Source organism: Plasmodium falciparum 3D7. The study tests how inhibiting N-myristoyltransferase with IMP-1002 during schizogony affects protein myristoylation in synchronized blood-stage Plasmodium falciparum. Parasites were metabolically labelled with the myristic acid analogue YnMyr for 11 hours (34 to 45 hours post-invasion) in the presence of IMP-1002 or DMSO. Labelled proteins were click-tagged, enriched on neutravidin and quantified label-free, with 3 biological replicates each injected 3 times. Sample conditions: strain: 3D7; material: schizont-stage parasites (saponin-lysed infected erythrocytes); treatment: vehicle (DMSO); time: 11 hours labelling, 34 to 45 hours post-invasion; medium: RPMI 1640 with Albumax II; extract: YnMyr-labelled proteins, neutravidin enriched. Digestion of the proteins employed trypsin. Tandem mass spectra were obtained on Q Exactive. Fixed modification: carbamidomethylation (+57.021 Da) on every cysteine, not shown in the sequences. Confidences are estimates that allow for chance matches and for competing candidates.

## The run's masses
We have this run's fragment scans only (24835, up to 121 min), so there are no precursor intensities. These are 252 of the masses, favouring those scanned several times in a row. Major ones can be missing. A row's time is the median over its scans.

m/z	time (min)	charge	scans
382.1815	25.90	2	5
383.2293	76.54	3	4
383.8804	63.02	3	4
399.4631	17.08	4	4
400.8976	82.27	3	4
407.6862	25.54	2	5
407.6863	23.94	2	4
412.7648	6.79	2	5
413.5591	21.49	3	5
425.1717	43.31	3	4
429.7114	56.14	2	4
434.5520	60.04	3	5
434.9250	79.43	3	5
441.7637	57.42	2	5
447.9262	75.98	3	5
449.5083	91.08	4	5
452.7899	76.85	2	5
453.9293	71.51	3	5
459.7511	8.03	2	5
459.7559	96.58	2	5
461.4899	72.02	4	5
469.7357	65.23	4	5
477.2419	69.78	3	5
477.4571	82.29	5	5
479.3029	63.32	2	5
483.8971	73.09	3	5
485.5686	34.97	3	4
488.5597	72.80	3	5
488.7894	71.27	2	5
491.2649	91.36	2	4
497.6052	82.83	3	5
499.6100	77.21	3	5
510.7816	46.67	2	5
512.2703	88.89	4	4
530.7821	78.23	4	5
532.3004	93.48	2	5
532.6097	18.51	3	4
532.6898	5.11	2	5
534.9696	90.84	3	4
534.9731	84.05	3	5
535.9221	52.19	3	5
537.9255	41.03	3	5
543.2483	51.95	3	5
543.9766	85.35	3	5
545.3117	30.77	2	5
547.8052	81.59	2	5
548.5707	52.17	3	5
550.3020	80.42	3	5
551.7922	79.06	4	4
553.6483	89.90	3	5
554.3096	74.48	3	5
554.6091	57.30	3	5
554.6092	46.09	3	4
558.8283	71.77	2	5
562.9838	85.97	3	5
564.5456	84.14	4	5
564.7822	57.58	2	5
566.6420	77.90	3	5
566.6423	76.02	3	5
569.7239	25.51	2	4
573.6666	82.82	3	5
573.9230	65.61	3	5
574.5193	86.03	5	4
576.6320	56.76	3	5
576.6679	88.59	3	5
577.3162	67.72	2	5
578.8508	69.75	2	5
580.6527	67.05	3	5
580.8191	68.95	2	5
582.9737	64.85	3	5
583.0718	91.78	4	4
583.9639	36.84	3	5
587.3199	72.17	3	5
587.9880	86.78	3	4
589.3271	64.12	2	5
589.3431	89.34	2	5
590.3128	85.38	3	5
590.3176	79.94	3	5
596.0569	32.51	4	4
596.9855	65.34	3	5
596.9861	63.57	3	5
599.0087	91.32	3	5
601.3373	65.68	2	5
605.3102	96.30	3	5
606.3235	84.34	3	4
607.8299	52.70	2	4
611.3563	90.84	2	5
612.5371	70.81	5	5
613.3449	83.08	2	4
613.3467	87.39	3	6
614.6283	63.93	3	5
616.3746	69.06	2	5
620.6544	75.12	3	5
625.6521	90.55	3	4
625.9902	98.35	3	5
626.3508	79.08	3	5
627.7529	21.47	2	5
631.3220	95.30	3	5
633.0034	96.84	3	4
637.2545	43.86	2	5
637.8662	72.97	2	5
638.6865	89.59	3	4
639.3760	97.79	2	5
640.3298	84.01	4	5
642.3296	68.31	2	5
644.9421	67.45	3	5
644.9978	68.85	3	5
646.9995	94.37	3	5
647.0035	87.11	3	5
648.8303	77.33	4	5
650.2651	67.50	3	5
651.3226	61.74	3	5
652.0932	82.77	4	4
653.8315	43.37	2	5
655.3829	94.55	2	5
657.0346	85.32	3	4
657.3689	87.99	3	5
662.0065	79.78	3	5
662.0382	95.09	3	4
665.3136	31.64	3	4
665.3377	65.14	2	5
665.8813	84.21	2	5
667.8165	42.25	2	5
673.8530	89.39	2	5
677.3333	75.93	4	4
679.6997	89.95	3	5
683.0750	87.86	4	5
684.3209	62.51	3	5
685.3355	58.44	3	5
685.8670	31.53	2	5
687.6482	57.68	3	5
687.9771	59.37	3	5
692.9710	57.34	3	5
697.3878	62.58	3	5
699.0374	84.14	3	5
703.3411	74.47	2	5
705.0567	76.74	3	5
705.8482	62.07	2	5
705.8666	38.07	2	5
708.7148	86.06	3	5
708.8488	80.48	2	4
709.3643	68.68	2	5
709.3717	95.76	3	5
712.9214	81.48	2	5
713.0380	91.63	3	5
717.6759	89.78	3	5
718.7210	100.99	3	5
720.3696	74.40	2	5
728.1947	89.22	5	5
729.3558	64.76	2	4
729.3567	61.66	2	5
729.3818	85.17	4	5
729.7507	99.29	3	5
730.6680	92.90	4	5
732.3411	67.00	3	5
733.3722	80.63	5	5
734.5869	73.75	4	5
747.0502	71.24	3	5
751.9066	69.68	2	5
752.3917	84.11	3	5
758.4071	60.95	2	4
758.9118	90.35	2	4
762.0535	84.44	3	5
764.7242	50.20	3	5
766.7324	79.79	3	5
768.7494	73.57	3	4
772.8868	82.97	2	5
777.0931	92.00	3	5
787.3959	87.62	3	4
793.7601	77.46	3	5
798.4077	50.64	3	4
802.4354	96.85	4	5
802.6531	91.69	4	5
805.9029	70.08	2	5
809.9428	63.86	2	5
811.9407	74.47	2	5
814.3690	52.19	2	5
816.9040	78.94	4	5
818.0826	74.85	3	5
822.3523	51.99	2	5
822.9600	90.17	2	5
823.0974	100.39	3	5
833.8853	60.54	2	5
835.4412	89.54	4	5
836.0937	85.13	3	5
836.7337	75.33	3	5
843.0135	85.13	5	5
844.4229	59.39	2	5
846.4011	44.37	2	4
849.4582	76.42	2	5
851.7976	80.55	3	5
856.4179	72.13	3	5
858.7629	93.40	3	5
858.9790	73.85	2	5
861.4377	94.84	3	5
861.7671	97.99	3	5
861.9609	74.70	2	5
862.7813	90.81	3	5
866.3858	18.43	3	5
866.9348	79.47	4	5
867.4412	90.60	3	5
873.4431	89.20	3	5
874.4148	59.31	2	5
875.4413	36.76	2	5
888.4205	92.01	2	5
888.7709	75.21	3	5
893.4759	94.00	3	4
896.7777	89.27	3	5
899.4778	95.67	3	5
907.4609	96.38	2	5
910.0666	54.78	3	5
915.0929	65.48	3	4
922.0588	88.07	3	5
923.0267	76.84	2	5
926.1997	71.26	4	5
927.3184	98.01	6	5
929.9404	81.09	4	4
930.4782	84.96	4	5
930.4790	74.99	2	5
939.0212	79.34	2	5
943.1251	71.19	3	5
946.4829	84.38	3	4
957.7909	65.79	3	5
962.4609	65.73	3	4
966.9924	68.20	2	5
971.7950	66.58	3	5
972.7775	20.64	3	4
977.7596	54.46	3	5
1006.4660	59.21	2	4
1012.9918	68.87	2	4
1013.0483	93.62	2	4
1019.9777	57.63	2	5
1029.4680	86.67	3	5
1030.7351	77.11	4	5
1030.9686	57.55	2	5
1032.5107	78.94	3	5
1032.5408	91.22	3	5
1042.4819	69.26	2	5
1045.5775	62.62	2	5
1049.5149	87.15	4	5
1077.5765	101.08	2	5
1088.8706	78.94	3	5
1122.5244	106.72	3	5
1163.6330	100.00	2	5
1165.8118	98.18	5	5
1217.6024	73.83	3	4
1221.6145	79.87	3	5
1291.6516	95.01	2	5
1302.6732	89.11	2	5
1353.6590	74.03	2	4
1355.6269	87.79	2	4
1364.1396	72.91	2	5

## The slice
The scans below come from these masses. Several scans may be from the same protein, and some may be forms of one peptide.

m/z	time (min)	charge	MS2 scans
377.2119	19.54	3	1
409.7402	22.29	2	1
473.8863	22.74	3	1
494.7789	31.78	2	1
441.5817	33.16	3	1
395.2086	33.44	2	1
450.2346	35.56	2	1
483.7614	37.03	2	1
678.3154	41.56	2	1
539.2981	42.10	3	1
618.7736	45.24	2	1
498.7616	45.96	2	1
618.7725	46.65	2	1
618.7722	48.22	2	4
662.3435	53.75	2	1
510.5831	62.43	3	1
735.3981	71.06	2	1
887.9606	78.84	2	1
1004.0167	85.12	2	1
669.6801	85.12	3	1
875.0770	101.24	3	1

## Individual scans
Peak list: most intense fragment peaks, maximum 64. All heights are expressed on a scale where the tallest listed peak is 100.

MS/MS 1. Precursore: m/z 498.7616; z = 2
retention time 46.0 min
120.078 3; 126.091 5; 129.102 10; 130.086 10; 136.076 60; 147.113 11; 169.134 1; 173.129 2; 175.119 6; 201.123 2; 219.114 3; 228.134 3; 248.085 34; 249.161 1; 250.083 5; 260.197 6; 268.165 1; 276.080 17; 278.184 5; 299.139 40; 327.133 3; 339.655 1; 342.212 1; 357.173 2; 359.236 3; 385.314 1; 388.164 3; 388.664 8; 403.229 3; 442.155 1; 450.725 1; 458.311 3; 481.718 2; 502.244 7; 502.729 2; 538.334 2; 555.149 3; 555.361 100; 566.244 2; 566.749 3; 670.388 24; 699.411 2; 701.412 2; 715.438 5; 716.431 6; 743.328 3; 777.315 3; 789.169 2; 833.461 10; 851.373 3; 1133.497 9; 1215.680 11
Sequence: YYDPVALR (prob. 0.99)
Protein: ATP synthase-associated protein, putative (PF3D7_0825400, C0H4X8)
Fragment matches:
175.119,y1
359.236,y3
458.311,y4
555.361,y5
278.184,y5++
670.388,y6
833.461,y7
327.133,b2
442.155,b3
342.212,y3-NH3
538.334,y5-NH3
299.139,a2
268.165,int(PVA)
136.076,Imm-Y

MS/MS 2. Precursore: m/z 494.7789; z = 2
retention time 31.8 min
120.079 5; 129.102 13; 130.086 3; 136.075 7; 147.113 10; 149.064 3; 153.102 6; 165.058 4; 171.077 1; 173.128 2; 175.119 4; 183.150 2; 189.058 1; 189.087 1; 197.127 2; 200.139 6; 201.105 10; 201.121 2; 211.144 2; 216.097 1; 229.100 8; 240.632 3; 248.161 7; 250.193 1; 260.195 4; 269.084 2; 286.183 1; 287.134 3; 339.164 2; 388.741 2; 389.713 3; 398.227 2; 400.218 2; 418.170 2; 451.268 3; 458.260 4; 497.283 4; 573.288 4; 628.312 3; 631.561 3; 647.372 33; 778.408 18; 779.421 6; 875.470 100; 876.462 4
Sequence: IPMSQAITK (prob. 0.95)
Protein: Plastid histone-like protein HU (hu, C1KUR4)
Fragment matches:
147.113,y1
248.161,y2
647.372,y6
778.408,y7
389.713,y7++
875.470,y8
211.144,b2
628.312,b6
129.102,y1-H2O
130.086,y1-NH3
183.150,a2
201.105,int(PM-CO)
216.097,int(SQ)
229.100,int(PM)
287.134,int(SQA)
400.218,int(SQAI)

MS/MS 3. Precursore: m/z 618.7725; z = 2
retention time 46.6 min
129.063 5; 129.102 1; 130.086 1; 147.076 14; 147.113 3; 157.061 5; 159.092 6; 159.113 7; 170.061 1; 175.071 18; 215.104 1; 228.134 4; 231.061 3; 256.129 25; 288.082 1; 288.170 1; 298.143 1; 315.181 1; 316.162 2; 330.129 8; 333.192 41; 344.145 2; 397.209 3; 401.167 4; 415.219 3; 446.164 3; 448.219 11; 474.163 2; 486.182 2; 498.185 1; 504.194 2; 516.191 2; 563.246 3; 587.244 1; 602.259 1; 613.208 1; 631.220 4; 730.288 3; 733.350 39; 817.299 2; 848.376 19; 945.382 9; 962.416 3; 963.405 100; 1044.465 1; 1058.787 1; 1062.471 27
Sequence: SSVYFDEFDK (prob. 0.30)
Protein: Tyrosine kinase-like protein, putative (PF3D7_0623800, C6KT74), if the peptide is right
Fragment matches:
147.113,y1
963.405,y7
1062.471,y8
175.071,b2
129.102,y1-H2O
130.086,y1-NH3
945.382,y7-H2O
1044.465,y8-H2O
157.061,b2-H2O
256.129,b3-H2O
147.076,a2
Likely co-fragmented peptide: SSVNDIGDDWK/2 at m/z 618.28, with y2 333.192, y3 448.219, y4 563.246, y6 733.350, y7 848.376, y8 962.416

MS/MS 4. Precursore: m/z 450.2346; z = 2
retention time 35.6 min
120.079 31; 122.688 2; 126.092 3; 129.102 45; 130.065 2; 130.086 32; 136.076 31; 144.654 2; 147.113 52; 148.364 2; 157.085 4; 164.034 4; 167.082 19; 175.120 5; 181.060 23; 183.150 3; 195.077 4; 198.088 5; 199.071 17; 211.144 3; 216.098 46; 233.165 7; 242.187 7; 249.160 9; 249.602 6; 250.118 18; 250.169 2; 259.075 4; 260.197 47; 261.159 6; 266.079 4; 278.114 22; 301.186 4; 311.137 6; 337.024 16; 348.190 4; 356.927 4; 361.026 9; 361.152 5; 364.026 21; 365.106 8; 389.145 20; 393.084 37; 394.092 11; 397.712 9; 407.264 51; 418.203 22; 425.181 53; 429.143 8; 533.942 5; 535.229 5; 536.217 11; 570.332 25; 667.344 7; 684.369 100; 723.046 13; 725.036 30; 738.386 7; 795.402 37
Sequence: SQNYFLK (prob. 0.99)
Protein: Rhoptry neck protein 3 (PF3D7_1252100, Q8I4R5)
Fragment matches:
147.113,y1
260.197,y2
407.264,y3
570.332,y4
684.369,y5
216.098,b2
129.102,y1-H2O
130.086,y1-NH3
242.187,y2-H2O
667.344,y5-NH3
795.402,y6-NH3
198.088,b2-H2O
199.071,b2-NH3
233.165,int(FL-CO)
250.118,int(NY-CO)
261.159,int(FL)
278.114,int(NY)
311.137,int(YF)
425.181,int(NYF)
120.079,Imm-F
136.076,Imm-Y

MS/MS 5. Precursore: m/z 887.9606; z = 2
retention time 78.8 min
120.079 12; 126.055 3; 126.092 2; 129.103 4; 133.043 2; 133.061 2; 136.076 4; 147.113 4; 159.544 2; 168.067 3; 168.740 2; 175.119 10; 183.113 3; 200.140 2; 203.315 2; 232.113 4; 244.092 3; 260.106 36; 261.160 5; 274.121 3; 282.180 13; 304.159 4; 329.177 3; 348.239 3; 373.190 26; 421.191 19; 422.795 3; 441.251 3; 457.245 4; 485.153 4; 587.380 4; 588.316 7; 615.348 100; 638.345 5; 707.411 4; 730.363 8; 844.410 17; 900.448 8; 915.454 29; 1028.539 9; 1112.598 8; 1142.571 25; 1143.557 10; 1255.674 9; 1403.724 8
Sequence: VCLFLNLANDPTIER (prob. 0.99)
Protein: V-type proton ATPase subunit B (VAPB, Q25691)
Fragment matches:
175.119,y1
304.159,y2
615.348,y5
730.363,y6
844.410,y7
915.454,y8
1028.539,y9
1142.571,y10
1255.674,y11
260.106,b2
373.190,b3
1143.557,b10-NH3
232.113,a2
261.160,int(LF)
274.121,int(CL)
421.191,int(CLF)
120.079,Imm-F
133.043,Imm-C(cam)

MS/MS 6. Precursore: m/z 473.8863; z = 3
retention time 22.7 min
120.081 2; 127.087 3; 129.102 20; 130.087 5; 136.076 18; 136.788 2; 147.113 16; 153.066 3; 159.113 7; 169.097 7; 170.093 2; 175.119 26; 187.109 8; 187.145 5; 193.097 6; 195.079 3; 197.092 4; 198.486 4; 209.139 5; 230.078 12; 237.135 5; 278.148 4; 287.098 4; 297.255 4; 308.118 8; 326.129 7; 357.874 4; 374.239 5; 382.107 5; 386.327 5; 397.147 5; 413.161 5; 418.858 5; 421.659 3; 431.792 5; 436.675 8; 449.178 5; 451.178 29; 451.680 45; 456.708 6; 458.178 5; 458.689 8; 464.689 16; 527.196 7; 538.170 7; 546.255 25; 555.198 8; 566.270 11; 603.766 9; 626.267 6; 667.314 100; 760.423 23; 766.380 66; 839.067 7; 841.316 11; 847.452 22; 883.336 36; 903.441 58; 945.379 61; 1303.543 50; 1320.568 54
Sequence: VNDGMHVTYNNR (prob. 0.99)
Protein: Rhoptry neck protein 3 (PF3D7_1252100, Q8I4R5)
Fragment matches:
175.119,y1
566.270,y4
667.314,y5
766.380,y6
903.441,y7
546.255,y9++
603.766,y10++
1320.568,y11
1303.543,y11-NH3
197.092,b2-NH3
209.139,int(HV-CO)
230.078,int(ND)
237.135,int(HV)
287.098,int(NDG)
326.129,int(GMH)
136.076,Imm-Y

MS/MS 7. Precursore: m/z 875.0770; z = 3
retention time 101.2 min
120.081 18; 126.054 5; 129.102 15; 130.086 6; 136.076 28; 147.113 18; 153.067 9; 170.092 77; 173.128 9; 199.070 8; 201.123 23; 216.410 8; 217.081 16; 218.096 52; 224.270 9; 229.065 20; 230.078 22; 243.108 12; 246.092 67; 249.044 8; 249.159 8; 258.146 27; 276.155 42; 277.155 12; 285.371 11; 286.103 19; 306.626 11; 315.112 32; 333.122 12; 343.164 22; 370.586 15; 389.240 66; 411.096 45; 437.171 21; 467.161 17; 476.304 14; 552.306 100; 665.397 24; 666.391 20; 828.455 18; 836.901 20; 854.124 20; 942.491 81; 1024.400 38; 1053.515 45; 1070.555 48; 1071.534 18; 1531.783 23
Sequence: NMSFSDINDLSESIQNYLYLEK (prob. 0.99)
Protein: Rhoptry neck protein 3 (PF3D7_1252100, Q8I4R5)
Fragment matches:
147.113,y1
276.155,y2
389.240,y3
552.306,y4
665.397,y5
828.455,y6
942.491,y7
1070.555,y8
246.092,b2
333.122,b3
1024.400,b9
129.102,y1-H2O
130.086,y1-NH3
258.146,y2-H2O
1053.515,y8-NH3
229.065,b2-NH3
315.112,b3-H2O
218.096,a2
173.128,int(LS-CO)
199.070,int(SE-H2O)
201.123,int(LS)
217.081,int(SE)
230.078,int(ND)
243.108,int(QN)
249.159,int(YL-CO)
277.155,int(YL)
343.164,int(DIN)
437.171,int(SFSD)
120.081,Imm-F
136.076,Imm-Y

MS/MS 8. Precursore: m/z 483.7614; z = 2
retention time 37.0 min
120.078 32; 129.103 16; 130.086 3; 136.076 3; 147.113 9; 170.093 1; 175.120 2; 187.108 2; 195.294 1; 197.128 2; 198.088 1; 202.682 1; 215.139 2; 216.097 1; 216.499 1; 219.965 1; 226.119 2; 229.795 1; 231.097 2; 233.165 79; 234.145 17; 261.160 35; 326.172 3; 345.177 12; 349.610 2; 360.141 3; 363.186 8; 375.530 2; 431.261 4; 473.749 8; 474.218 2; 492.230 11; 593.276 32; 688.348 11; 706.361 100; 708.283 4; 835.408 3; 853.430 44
Sequence: IFLTEESK (prob. 0.99)
Protein: Coatomer subunit beta' (PF3D7_0905900, Q8I390)
Fragment matches:
147.113,y1
234.145,y2
363.186,y3
492.230,y4
593.276,y5
706.361,y6
853.430,y7
261.160,b2
129.103,y1-H2O
130.086,y1-NH3
345.177,y3-H2O
474.218,y4-H2O
688.348,y6-H2O
233.165,a2
197.128,int(LT-H2O)
215.139,int(LT)
231.097,int(TE)
360.141,int(TEE)

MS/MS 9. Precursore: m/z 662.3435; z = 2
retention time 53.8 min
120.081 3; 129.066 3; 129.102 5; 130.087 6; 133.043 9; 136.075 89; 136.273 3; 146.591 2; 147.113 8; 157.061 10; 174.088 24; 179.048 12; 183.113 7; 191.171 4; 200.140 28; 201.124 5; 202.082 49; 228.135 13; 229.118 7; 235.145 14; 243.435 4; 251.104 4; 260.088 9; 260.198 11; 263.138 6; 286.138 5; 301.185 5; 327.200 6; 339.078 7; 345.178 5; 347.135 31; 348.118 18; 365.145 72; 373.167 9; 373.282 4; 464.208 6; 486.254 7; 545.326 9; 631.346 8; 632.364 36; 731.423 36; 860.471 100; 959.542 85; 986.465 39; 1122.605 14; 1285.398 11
Sequence: NSYVEVSGDILK (prob. 0.99)
Protein: V-type proton ATPase subunit B (VAPB, Q25691)
Fragment matches:
147.113,y1
260.198,y2
373.282,y3
545.326,y5
632.364,y6
731.423,y7
860.471,y8
959.542,y9
1122.605,y10
202.082,b2
365.145,b3
464.208,b4
129.102,y1-H2O
130.087,y1-NH3
347.135,b3-H2O
348.118,b3-NH3
174.088,a2
201.124,int(VE-CO)
229.118,int(VE)
235.145,int(YV-CO)
251.104,int(SY)
260.088,int(SGD)
263.138,int(YV)
286.138,int(GDI)
136.075,Imm-Y

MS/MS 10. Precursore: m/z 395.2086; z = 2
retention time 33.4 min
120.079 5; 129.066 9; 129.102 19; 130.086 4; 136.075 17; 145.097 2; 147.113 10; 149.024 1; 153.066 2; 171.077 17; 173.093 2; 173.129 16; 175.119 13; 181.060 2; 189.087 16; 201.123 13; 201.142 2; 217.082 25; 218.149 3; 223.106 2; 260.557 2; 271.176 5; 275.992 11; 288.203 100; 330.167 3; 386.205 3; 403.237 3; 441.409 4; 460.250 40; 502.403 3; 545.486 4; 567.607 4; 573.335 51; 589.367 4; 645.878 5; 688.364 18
Sequence: TDLGDLR (prob. 0.99)
Protein: Ras-related protein Rab-6 (PF3D7_1144900, Q8IHR8)
Fragment matches:
175.119,y1
288.203,y2
460.250,y4
573.335,y5
688.364,y6
217.082,b2
330.167,b3
271.176,y2-NH3
189.087,a2
386.205,prec-H2O++

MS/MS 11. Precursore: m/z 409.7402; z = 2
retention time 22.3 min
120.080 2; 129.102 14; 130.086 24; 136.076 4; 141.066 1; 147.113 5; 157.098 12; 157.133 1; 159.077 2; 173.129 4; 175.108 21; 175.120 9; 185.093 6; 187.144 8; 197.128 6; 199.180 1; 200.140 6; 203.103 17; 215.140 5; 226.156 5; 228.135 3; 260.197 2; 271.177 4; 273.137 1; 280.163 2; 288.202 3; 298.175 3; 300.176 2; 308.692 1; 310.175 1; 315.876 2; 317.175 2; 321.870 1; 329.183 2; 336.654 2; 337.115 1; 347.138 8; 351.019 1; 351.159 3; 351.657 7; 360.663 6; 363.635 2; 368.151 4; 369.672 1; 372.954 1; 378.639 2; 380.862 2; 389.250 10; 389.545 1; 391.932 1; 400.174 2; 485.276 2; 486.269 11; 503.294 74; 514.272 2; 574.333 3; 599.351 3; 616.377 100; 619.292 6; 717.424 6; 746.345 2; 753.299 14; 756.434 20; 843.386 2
Sequence: TTINTIR (prob. 0.99)
Protein: Rhoptry neck protein 3 (PF3D7_1252100, Q8I4R5)
Fragment matches:
175.120,y1
288.202,y2
389.250,y3
503.294,y4
616.377,y5
308.692,y5++
717.424,y6
203.103,b2
271.177,y2-NH3
486.269,y4-NH3
599.351,y5-NH3
300.176,y5-NH3++
185.093,b2-H2O
298.175,b3-H2O
175.108,a2
187.144,int(TI-CO)
197.128,int(TI-H2O)
200.140,int(IN-CO)
215.140,int(TI)
228.135,int(IN)
329.183,int(TIN)

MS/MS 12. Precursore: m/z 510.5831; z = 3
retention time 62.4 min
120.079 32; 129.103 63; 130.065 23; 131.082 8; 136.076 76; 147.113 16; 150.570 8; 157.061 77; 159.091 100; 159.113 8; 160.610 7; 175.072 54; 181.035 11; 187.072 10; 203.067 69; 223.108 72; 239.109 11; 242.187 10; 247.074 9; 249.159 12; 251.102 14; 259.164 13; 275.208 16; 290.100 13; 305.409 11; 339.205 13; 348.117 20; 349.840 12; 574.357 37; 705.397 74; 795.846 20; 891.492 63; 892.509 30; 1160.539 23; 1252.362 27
Sequence: SDSYWSVMDALKK (prob. 0.99)
Protein: Rhoptry neck protein 3 (PF3D7_1252100, Q8I4R5)
Fragment matches:
147.113,y1
275.208,y2
574.357,y5
705.397,y6
891.492,y8
203.067,b2
290.100,b3
129.103,y1-H2O
175.072,a2
187.072,int(DA)
223.108,int(SY-CO)
242.187,int(LK)
247.074,int(MD)
251.102,int(SY)
136.076,Imm-Y
159.091,Imm-W

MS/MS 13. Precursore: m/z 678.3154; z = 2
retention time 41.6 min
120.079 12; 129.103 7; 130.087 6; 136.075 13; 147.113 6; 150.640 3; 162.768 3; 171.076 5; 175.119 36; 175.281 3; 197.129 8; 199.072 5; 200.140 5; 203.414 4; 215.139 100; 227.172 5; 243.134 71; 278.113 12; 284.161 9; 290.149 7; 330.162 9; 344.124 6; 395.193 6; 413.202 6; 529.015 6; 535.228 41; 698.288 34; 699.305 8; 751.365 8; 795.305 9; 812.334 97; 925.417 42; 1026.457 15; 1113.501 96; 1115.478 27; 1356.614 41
Sequence: LESTLNYNMDR (prob. 0.99)
Protein: Coatomer subunit beta' (PF3D7_0905900, Q8I390)
Fragment matches:
175.119,y1
290.149,y2
535.228,y4
698.288,y5
812.334,y6
925.417,y7
1026.457,y8
1113.501,y9
243.134,b2
330.162,b3
795.305,y6-NH3
413.202,b4-H2O
215.139,a2
278.113,int(NY)
136.075,Imm-Y

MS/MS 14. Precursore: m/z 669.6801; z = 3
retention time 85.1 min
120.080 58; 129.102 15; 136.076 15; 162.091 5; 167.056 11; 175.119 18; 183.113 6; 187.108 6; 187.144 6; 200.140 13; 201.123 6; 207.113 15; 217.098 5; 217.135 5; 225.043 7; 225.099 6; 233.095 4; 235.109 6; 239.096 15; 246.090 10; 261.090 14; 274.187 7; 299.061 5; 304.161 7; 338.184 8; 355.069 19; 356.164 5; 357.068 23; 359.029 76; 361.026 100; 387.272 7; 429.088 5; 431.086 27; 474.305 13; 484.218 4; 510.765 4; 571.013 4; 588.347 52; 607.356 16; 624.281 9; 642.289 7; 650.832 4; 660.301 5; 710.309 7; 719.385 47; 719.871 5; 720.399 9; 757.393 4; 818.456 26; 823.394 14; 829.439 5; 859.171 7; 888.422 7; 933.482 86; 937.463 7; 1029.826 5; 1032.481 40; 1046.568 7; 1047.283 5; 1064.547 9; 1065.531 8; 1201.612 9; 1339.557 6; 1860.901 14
Sequence: EMIQTGISTIDVMNSIVR (prob. 0.99)
Protein: V-type proton ATPase subunit B (VAPB, Q25691)
Fragment matches:
175.119,y1
274.187,y2
387.272,y3
474.305,y4
588.347,y5
719.385,y6
818.456,y7
933.482,y8
1046.568,y9
261.090,b2
660.301,b6
356.164,b3-H2O
484.218,b4-H2O
642.289,b6-H2O
233.095,a2

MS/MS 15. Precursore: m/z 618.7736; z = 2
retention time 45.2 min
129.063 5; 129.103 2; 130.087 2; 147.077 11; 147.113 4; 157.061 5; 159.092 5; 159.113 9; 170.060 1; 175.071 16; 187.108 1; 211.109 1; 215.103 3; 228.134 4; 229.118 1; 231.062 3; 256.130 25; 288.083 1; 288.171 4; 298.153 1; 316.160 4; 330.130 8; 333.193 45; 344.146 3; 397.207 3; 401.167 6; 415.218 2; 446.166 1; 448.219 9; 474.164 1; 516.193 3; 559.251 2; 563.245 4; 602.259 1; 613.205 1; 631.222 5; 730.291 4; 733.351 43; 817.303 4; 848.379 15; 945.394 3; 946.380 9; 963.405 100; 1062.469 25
Sequence: SSVYFDEFDK (prob. 0.60)
Protein: Tyrosine kinase-like protein, putative (PF3D7_0623800, C6KT74), if the peptide is right
Fragment matches:
147.113,y1
963.405,y7
1062.469,y8
175.071,b2
129.103,y1-H2O
130.087,y1-NH3
945.394,y7-H2O
946.380,y7-NH3
157.061,b2-H2O
256.130,b3-H2O
147.077,a2
159.113,int(SV-CO)
187.108,int(SV)
Likely co-fragmented peptide: SSVNDIGDDWK/2 at m/z 618.28, with y2 333.193, y3 448.219, y4 563.245, y6 733.351, y7 848.379

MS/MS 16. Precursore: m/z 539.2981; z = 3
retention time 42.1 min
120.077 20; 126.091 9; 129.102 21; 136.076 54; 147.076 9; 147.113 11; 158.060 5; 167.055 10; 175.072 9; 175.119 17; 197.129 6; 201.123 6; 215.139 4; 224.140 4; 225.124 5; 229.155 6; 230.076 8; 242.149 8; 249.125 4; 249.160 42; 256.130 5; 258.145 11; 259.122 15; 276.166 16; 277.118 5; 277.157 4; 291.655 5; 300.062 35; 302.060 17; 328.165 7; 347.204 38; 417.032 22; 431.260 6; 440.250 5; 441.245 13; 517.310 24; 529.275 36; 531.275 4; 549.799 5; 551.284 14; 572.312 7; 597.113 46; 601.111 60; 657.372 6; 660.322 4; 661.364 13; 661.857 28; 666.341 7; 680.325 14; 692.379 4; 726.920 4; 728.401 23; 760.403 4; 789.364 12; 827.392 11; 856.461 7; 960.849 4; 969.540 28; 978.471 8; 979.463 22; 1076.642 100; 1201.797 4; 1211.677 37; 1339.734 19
Sequence: YLQLELQAKPQER (prob. 0.99)
Protein: Rhoptry neck protein 3 (PF3D7_1252100, Q8I4R5)
Fragment matches:
175.119,y1
529.275,y4
657.372,y5
728.401,y6
856.461,y7
969.540,y8
549.799,y9++
1211.677,y10
1339.734,y11
726.920,y12++
277.157,b2
661.364,y11-H2O++
661.857,y11-NH3++
249.160,a2
136.076,Imm-Y

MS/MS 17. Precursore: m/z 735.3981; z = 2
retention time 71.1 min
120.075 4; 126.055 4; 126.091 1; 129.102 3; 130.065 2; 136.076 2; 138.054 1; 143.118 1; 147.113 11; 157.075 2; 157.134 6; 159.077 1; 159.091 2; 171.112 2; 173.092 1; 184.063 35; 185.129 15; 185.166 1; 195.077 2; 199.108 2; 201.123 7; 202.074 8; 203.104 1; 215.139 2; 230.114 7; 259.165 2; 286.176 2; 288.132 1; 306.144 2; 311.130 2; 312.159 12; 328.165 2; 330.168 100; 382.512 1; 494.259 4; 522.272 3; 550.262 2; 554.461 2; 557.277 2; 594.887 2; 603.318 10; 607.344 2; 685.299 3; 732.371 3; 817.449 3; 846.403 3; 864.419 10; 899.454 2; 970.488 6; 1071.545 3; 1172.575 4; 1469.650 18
Sequence: IALTTAEYLAFEK (prob. 0.99)
Protein: V-type proton ATPase subunit B (VAPB, Q25691)
Fragment matches:
147.113,y1
494.259,y4
607.344,y5
899.454,y7
970.488,y8
1071.545,y9
1172.575,y10
185.129,b2
129.102,y1-H2O
157.134,a2
136.076,Imm-Y

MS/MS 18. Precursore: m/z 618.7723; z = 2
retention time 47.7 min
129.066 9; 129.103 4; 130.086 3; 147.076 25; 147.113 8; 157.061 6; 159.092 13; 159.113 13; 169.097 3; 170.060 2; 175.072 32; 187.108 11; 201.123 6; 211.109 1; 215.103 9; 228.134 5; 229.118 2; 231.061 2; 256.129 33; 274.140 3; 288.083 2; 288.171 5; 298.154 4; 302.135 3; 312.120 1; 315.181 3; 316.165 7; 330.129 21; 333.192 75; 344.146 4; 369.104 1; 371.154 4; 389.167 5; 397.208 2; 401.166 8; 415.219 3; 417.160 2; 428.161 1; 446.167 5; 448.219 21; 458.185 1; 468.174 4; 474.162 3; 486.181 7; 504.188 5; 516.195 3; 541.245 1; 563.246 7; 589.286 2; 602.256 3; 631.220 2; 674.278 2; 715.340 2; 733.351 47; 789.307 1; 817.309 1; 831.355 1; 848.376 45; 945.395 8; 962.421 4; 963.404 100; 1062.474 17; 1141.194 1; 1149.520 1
Sequence: SSVYFDEFDK (prob. 0.40)
Protein: Tyrosine kinase-like protein, putative (PF3D7_0623800, C6KT74), if the peptide is right
Fragment matches:
147.113,y1
963.404,y7
1062.474,y8
1149.520,y9
175.072,b2
274.140,b3
129.103,y1-H2O
130.086,y1-NH3
945.395,y7-H2O
157.061,b2-H2O
256.129,b3-H2O
147.076,a2
Likely co-fragmented peptide: SSVNDIGDDWK/2 at m/z 618.28, with y2 333.192, y3 448.219, y4 563.246, y6 733.351, y7 848.376, y8 962.421

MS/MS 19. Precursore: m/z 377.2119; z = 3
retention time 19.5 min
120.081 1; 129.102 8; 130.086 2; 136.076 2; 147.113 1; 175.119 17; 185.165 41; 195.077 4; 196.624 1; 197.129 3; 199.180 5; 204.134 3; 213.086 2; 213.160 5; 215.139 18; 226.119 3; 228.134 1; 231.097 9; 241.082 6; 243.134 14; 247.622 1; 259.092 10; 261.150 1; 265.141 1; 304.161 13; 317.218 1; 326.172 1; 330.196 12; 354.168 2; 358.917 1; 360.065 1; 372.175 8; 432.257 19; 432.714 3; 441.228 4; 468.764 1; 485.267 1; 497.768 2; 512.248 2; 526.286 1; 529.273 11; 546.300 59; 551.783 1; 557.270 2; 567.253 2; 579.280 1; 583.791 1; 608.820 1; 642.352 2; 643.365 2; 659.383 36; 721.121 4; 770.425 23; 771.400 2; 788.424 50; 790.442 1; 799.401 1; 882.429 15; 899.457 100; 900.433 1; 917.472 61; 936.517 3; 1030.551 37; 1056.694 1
Sequence: VIEEINKER (prob. 0.99)
Protein: Rhoptry neck protein 3 (PF3D7_1252100, Q8I4R5)
Fragment matches:
175.119,y1
304.161,y2
432.257,y3
546.300,y4
659.383,y5
330.196,y5++
788.424,y6
917.472,y7
1030.551,y8
213.160,b2
529.273,y4-NH3
265.141,y4-NH3++
642.352,y5-NH3
771.400,y6-NH3
899.457,y7-H2O
185.165,a2
215.139,int(IE-CO)
228.134,int(IN)
231.097,int(EE-CO)
241.082,int(EE-H2O)
243.134,int(IE)
259.092,int(EE)
354.168,int(IEE-H2O)
372.175,int(IEE)

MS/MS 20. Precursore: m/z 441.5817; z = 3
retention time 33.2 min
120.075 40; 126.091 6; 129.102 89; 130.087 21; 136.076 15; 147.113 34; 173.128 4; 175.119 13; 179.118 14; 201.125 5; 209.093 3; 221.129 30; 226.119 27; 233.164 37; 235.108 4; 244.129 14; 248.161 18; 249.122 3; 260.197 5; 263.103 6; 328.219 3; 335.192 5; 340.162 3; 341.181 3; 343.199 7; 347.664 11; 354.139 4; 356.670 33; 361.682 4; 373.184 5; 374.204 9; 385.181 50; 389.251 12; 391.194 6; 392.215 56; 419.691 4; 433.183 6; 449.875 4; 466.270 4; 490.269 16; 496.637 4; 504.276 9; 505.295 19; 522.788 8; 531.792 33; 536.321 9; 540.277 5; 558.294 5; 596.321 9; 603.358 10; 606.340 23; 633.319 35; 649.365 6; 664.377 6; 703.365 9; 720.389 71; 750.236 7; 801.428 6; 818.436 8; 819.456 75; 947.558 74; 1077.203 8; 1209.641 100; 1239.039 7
Sequence: IFDKVNTIGSTK (prob. 0.99)
Protein: Coatomer subunit beta' (PF3D7_0905900, Q8I390)
Fragment matches:
147.113,y1
248.161,y2
335.192,y3
392.215,y4
505.295,y5
606.340,y6
720.389,y7
819.456,y8
947.558,y9
531.792,y10++
1209.641,y11
504.276,b4
603.358,b5
818.436,b7
466.270,b8++
129.102,y1-H2O
130.087,y1-NH3
374.204,y4-H2O
703.365,y7-NH3
522.788,y10-H2O++
596.321,y11-H2O++
244.129,b4-NH3++
801.428,b7-NH3
233.164,a2
235.108,int(FD-CO)
263.103,int(FD)
343.199,int(DKV)
391.194,int(FDK)

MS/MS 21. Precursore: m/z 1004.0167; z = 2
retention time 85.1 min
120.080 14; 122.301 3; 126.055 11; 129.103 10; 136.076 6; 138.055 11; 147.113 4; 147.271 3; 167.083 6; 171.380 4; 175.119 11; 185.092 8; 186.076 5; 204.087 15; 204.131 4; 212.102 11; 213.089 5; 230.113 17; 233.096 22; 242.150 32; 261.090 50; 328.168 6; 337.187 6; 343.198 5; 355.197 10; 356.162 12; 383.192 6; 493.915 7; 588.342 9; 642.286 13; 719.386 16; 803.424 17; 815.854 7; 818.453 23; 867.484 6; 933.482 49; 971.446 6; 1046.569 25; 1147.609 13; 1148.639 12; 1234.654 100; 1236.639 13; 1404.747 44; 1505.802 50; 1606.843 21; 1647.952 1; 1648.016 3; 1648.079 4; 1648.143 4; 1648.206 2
The same neutral mass as scan 14, in a different charge state and at about the same time. Recurring here: scan 14's b2, y1, y5, y6, y7, y8 and y9.
Sequence: EMIQTGISTIDVMNSIVR (prob. 0.99)
Protein: V-type proton ATPase subunit B (VAPB, Q25691)
Fragment matches:
175.119,y1
588.342,y5
719.386,y6
818.453,y7
933.482,y8
1046.569,y9
1147.609,y10
1234.654,y11
1404.747,y13
1505.802,y14
261.090,b2
356.162,b3-H2O
642.286,b6-H2O
233.096,a2
212.102,int(QT-H2O)
230.113,int(QT)
242.150,int(IQ)
343.198,int(IQT)

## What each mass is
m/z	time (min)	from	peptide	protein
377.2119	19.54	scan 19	VIEEINKER	Rhoptry neck protein 3 (Q8I4R5)
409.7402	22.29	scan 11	TTINTIR	Rhoptry neck protein 3 (Q8I4R5)
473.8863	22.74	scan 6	VNDGMHVTYNNR	Rhoptry neck protein 3 (Q8I4R5)
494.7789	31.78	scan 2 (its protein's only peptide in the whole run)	IPMSQAITK	Plastid histone-like protein HU (C1KUR4) (rests on one peptide)
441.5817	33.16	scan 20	IFDKVNTIGSTK	Coatomer subunit beta' (Q8I390)
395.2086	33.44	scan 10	TDLGDLR	Ras-related protein Rab-6 (Q8IHR8)
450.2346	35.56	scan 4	SQNYFLK	Rhoptry neck protein 3 (Q8I4R5)
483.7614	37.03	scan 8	IFLTEESK	Coatomer subunit beta' (Q8I390)
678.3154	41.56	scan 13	LESTLNYNMDR	Coatomer subunit beta' (Q8I390)
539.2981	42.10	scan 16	YLQLELQAKPQER	Rhoptry neck protein 3 (Q8I4R5)
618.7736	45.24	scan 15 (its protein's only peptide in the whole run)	SSVYFDEFDK (uncertain)	Tyrosine kinase-like protein, putative (C6KT74), if the peptide is right (rests on one peptide)
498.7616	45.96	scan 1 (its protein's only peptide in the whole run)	YYDPVALR	ATP synthase-associated protein, putative (C0H4X8) (rests on one peptide)
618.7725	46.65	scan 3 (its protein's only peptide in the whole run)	SSVYFDEFDK (only a guess)	Tyrosine kinase-like protein, putative (C6KT74), if the peptide is right (rests on one peptide)
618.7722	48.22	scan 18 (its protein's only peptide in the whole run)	SSVYFDEFDK (only a guess)	Tyrosine kinase-like protein, putative (C6KT74), if the peptide is right (rests on one peptide)
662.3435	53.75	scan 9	NSYVEVSGDILK	VAPB
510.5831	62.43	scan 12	SDSYWSVMDALKK	Rhoptry neck protein 3 (Q8I4R5)
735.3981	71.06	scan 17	IALTTAEYLAFEK	VAPB
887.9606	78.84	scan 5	VCLFLNLANDPTIER	VAPB
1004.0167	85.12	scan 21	EMIQTGISTIDVMNSIVR	VAPB
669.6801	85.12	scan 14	EMIQTGISTIDVMNSIVR	VAPB
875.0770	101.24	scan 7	NMSFSDINDLSESIQNYLYLEK	Rhoptry neck protein 3 (Q8I4R5)

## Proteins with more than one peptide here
- Scans 4, 6, 7, 11, 12, 16 and 19: 7 peptides of Rhoptry neck protein 3 (PF3D7_1252100, Q8I4R5). These scans cover residues 185-197, 656-662, 689-697, 864-870, 1022-1034, 1536-1557 and 1577-1588 of its 2215 residues.
- Scans 5, 9, 14, 17 and 21: 4 peptides of V-type proton ATPase subunit B (VAPB, Q25691). These scans cover residues 94-105, 153-170, 241-255 and 261-273 of its 494 residues.
- Scans 8, 13 and 20: 3 peptides of Coatomer subunit beta' (PF3D7_0905900, Q8I390). These scans cover residues 268-278, 853-864 and 914-921 of its 1010 residues.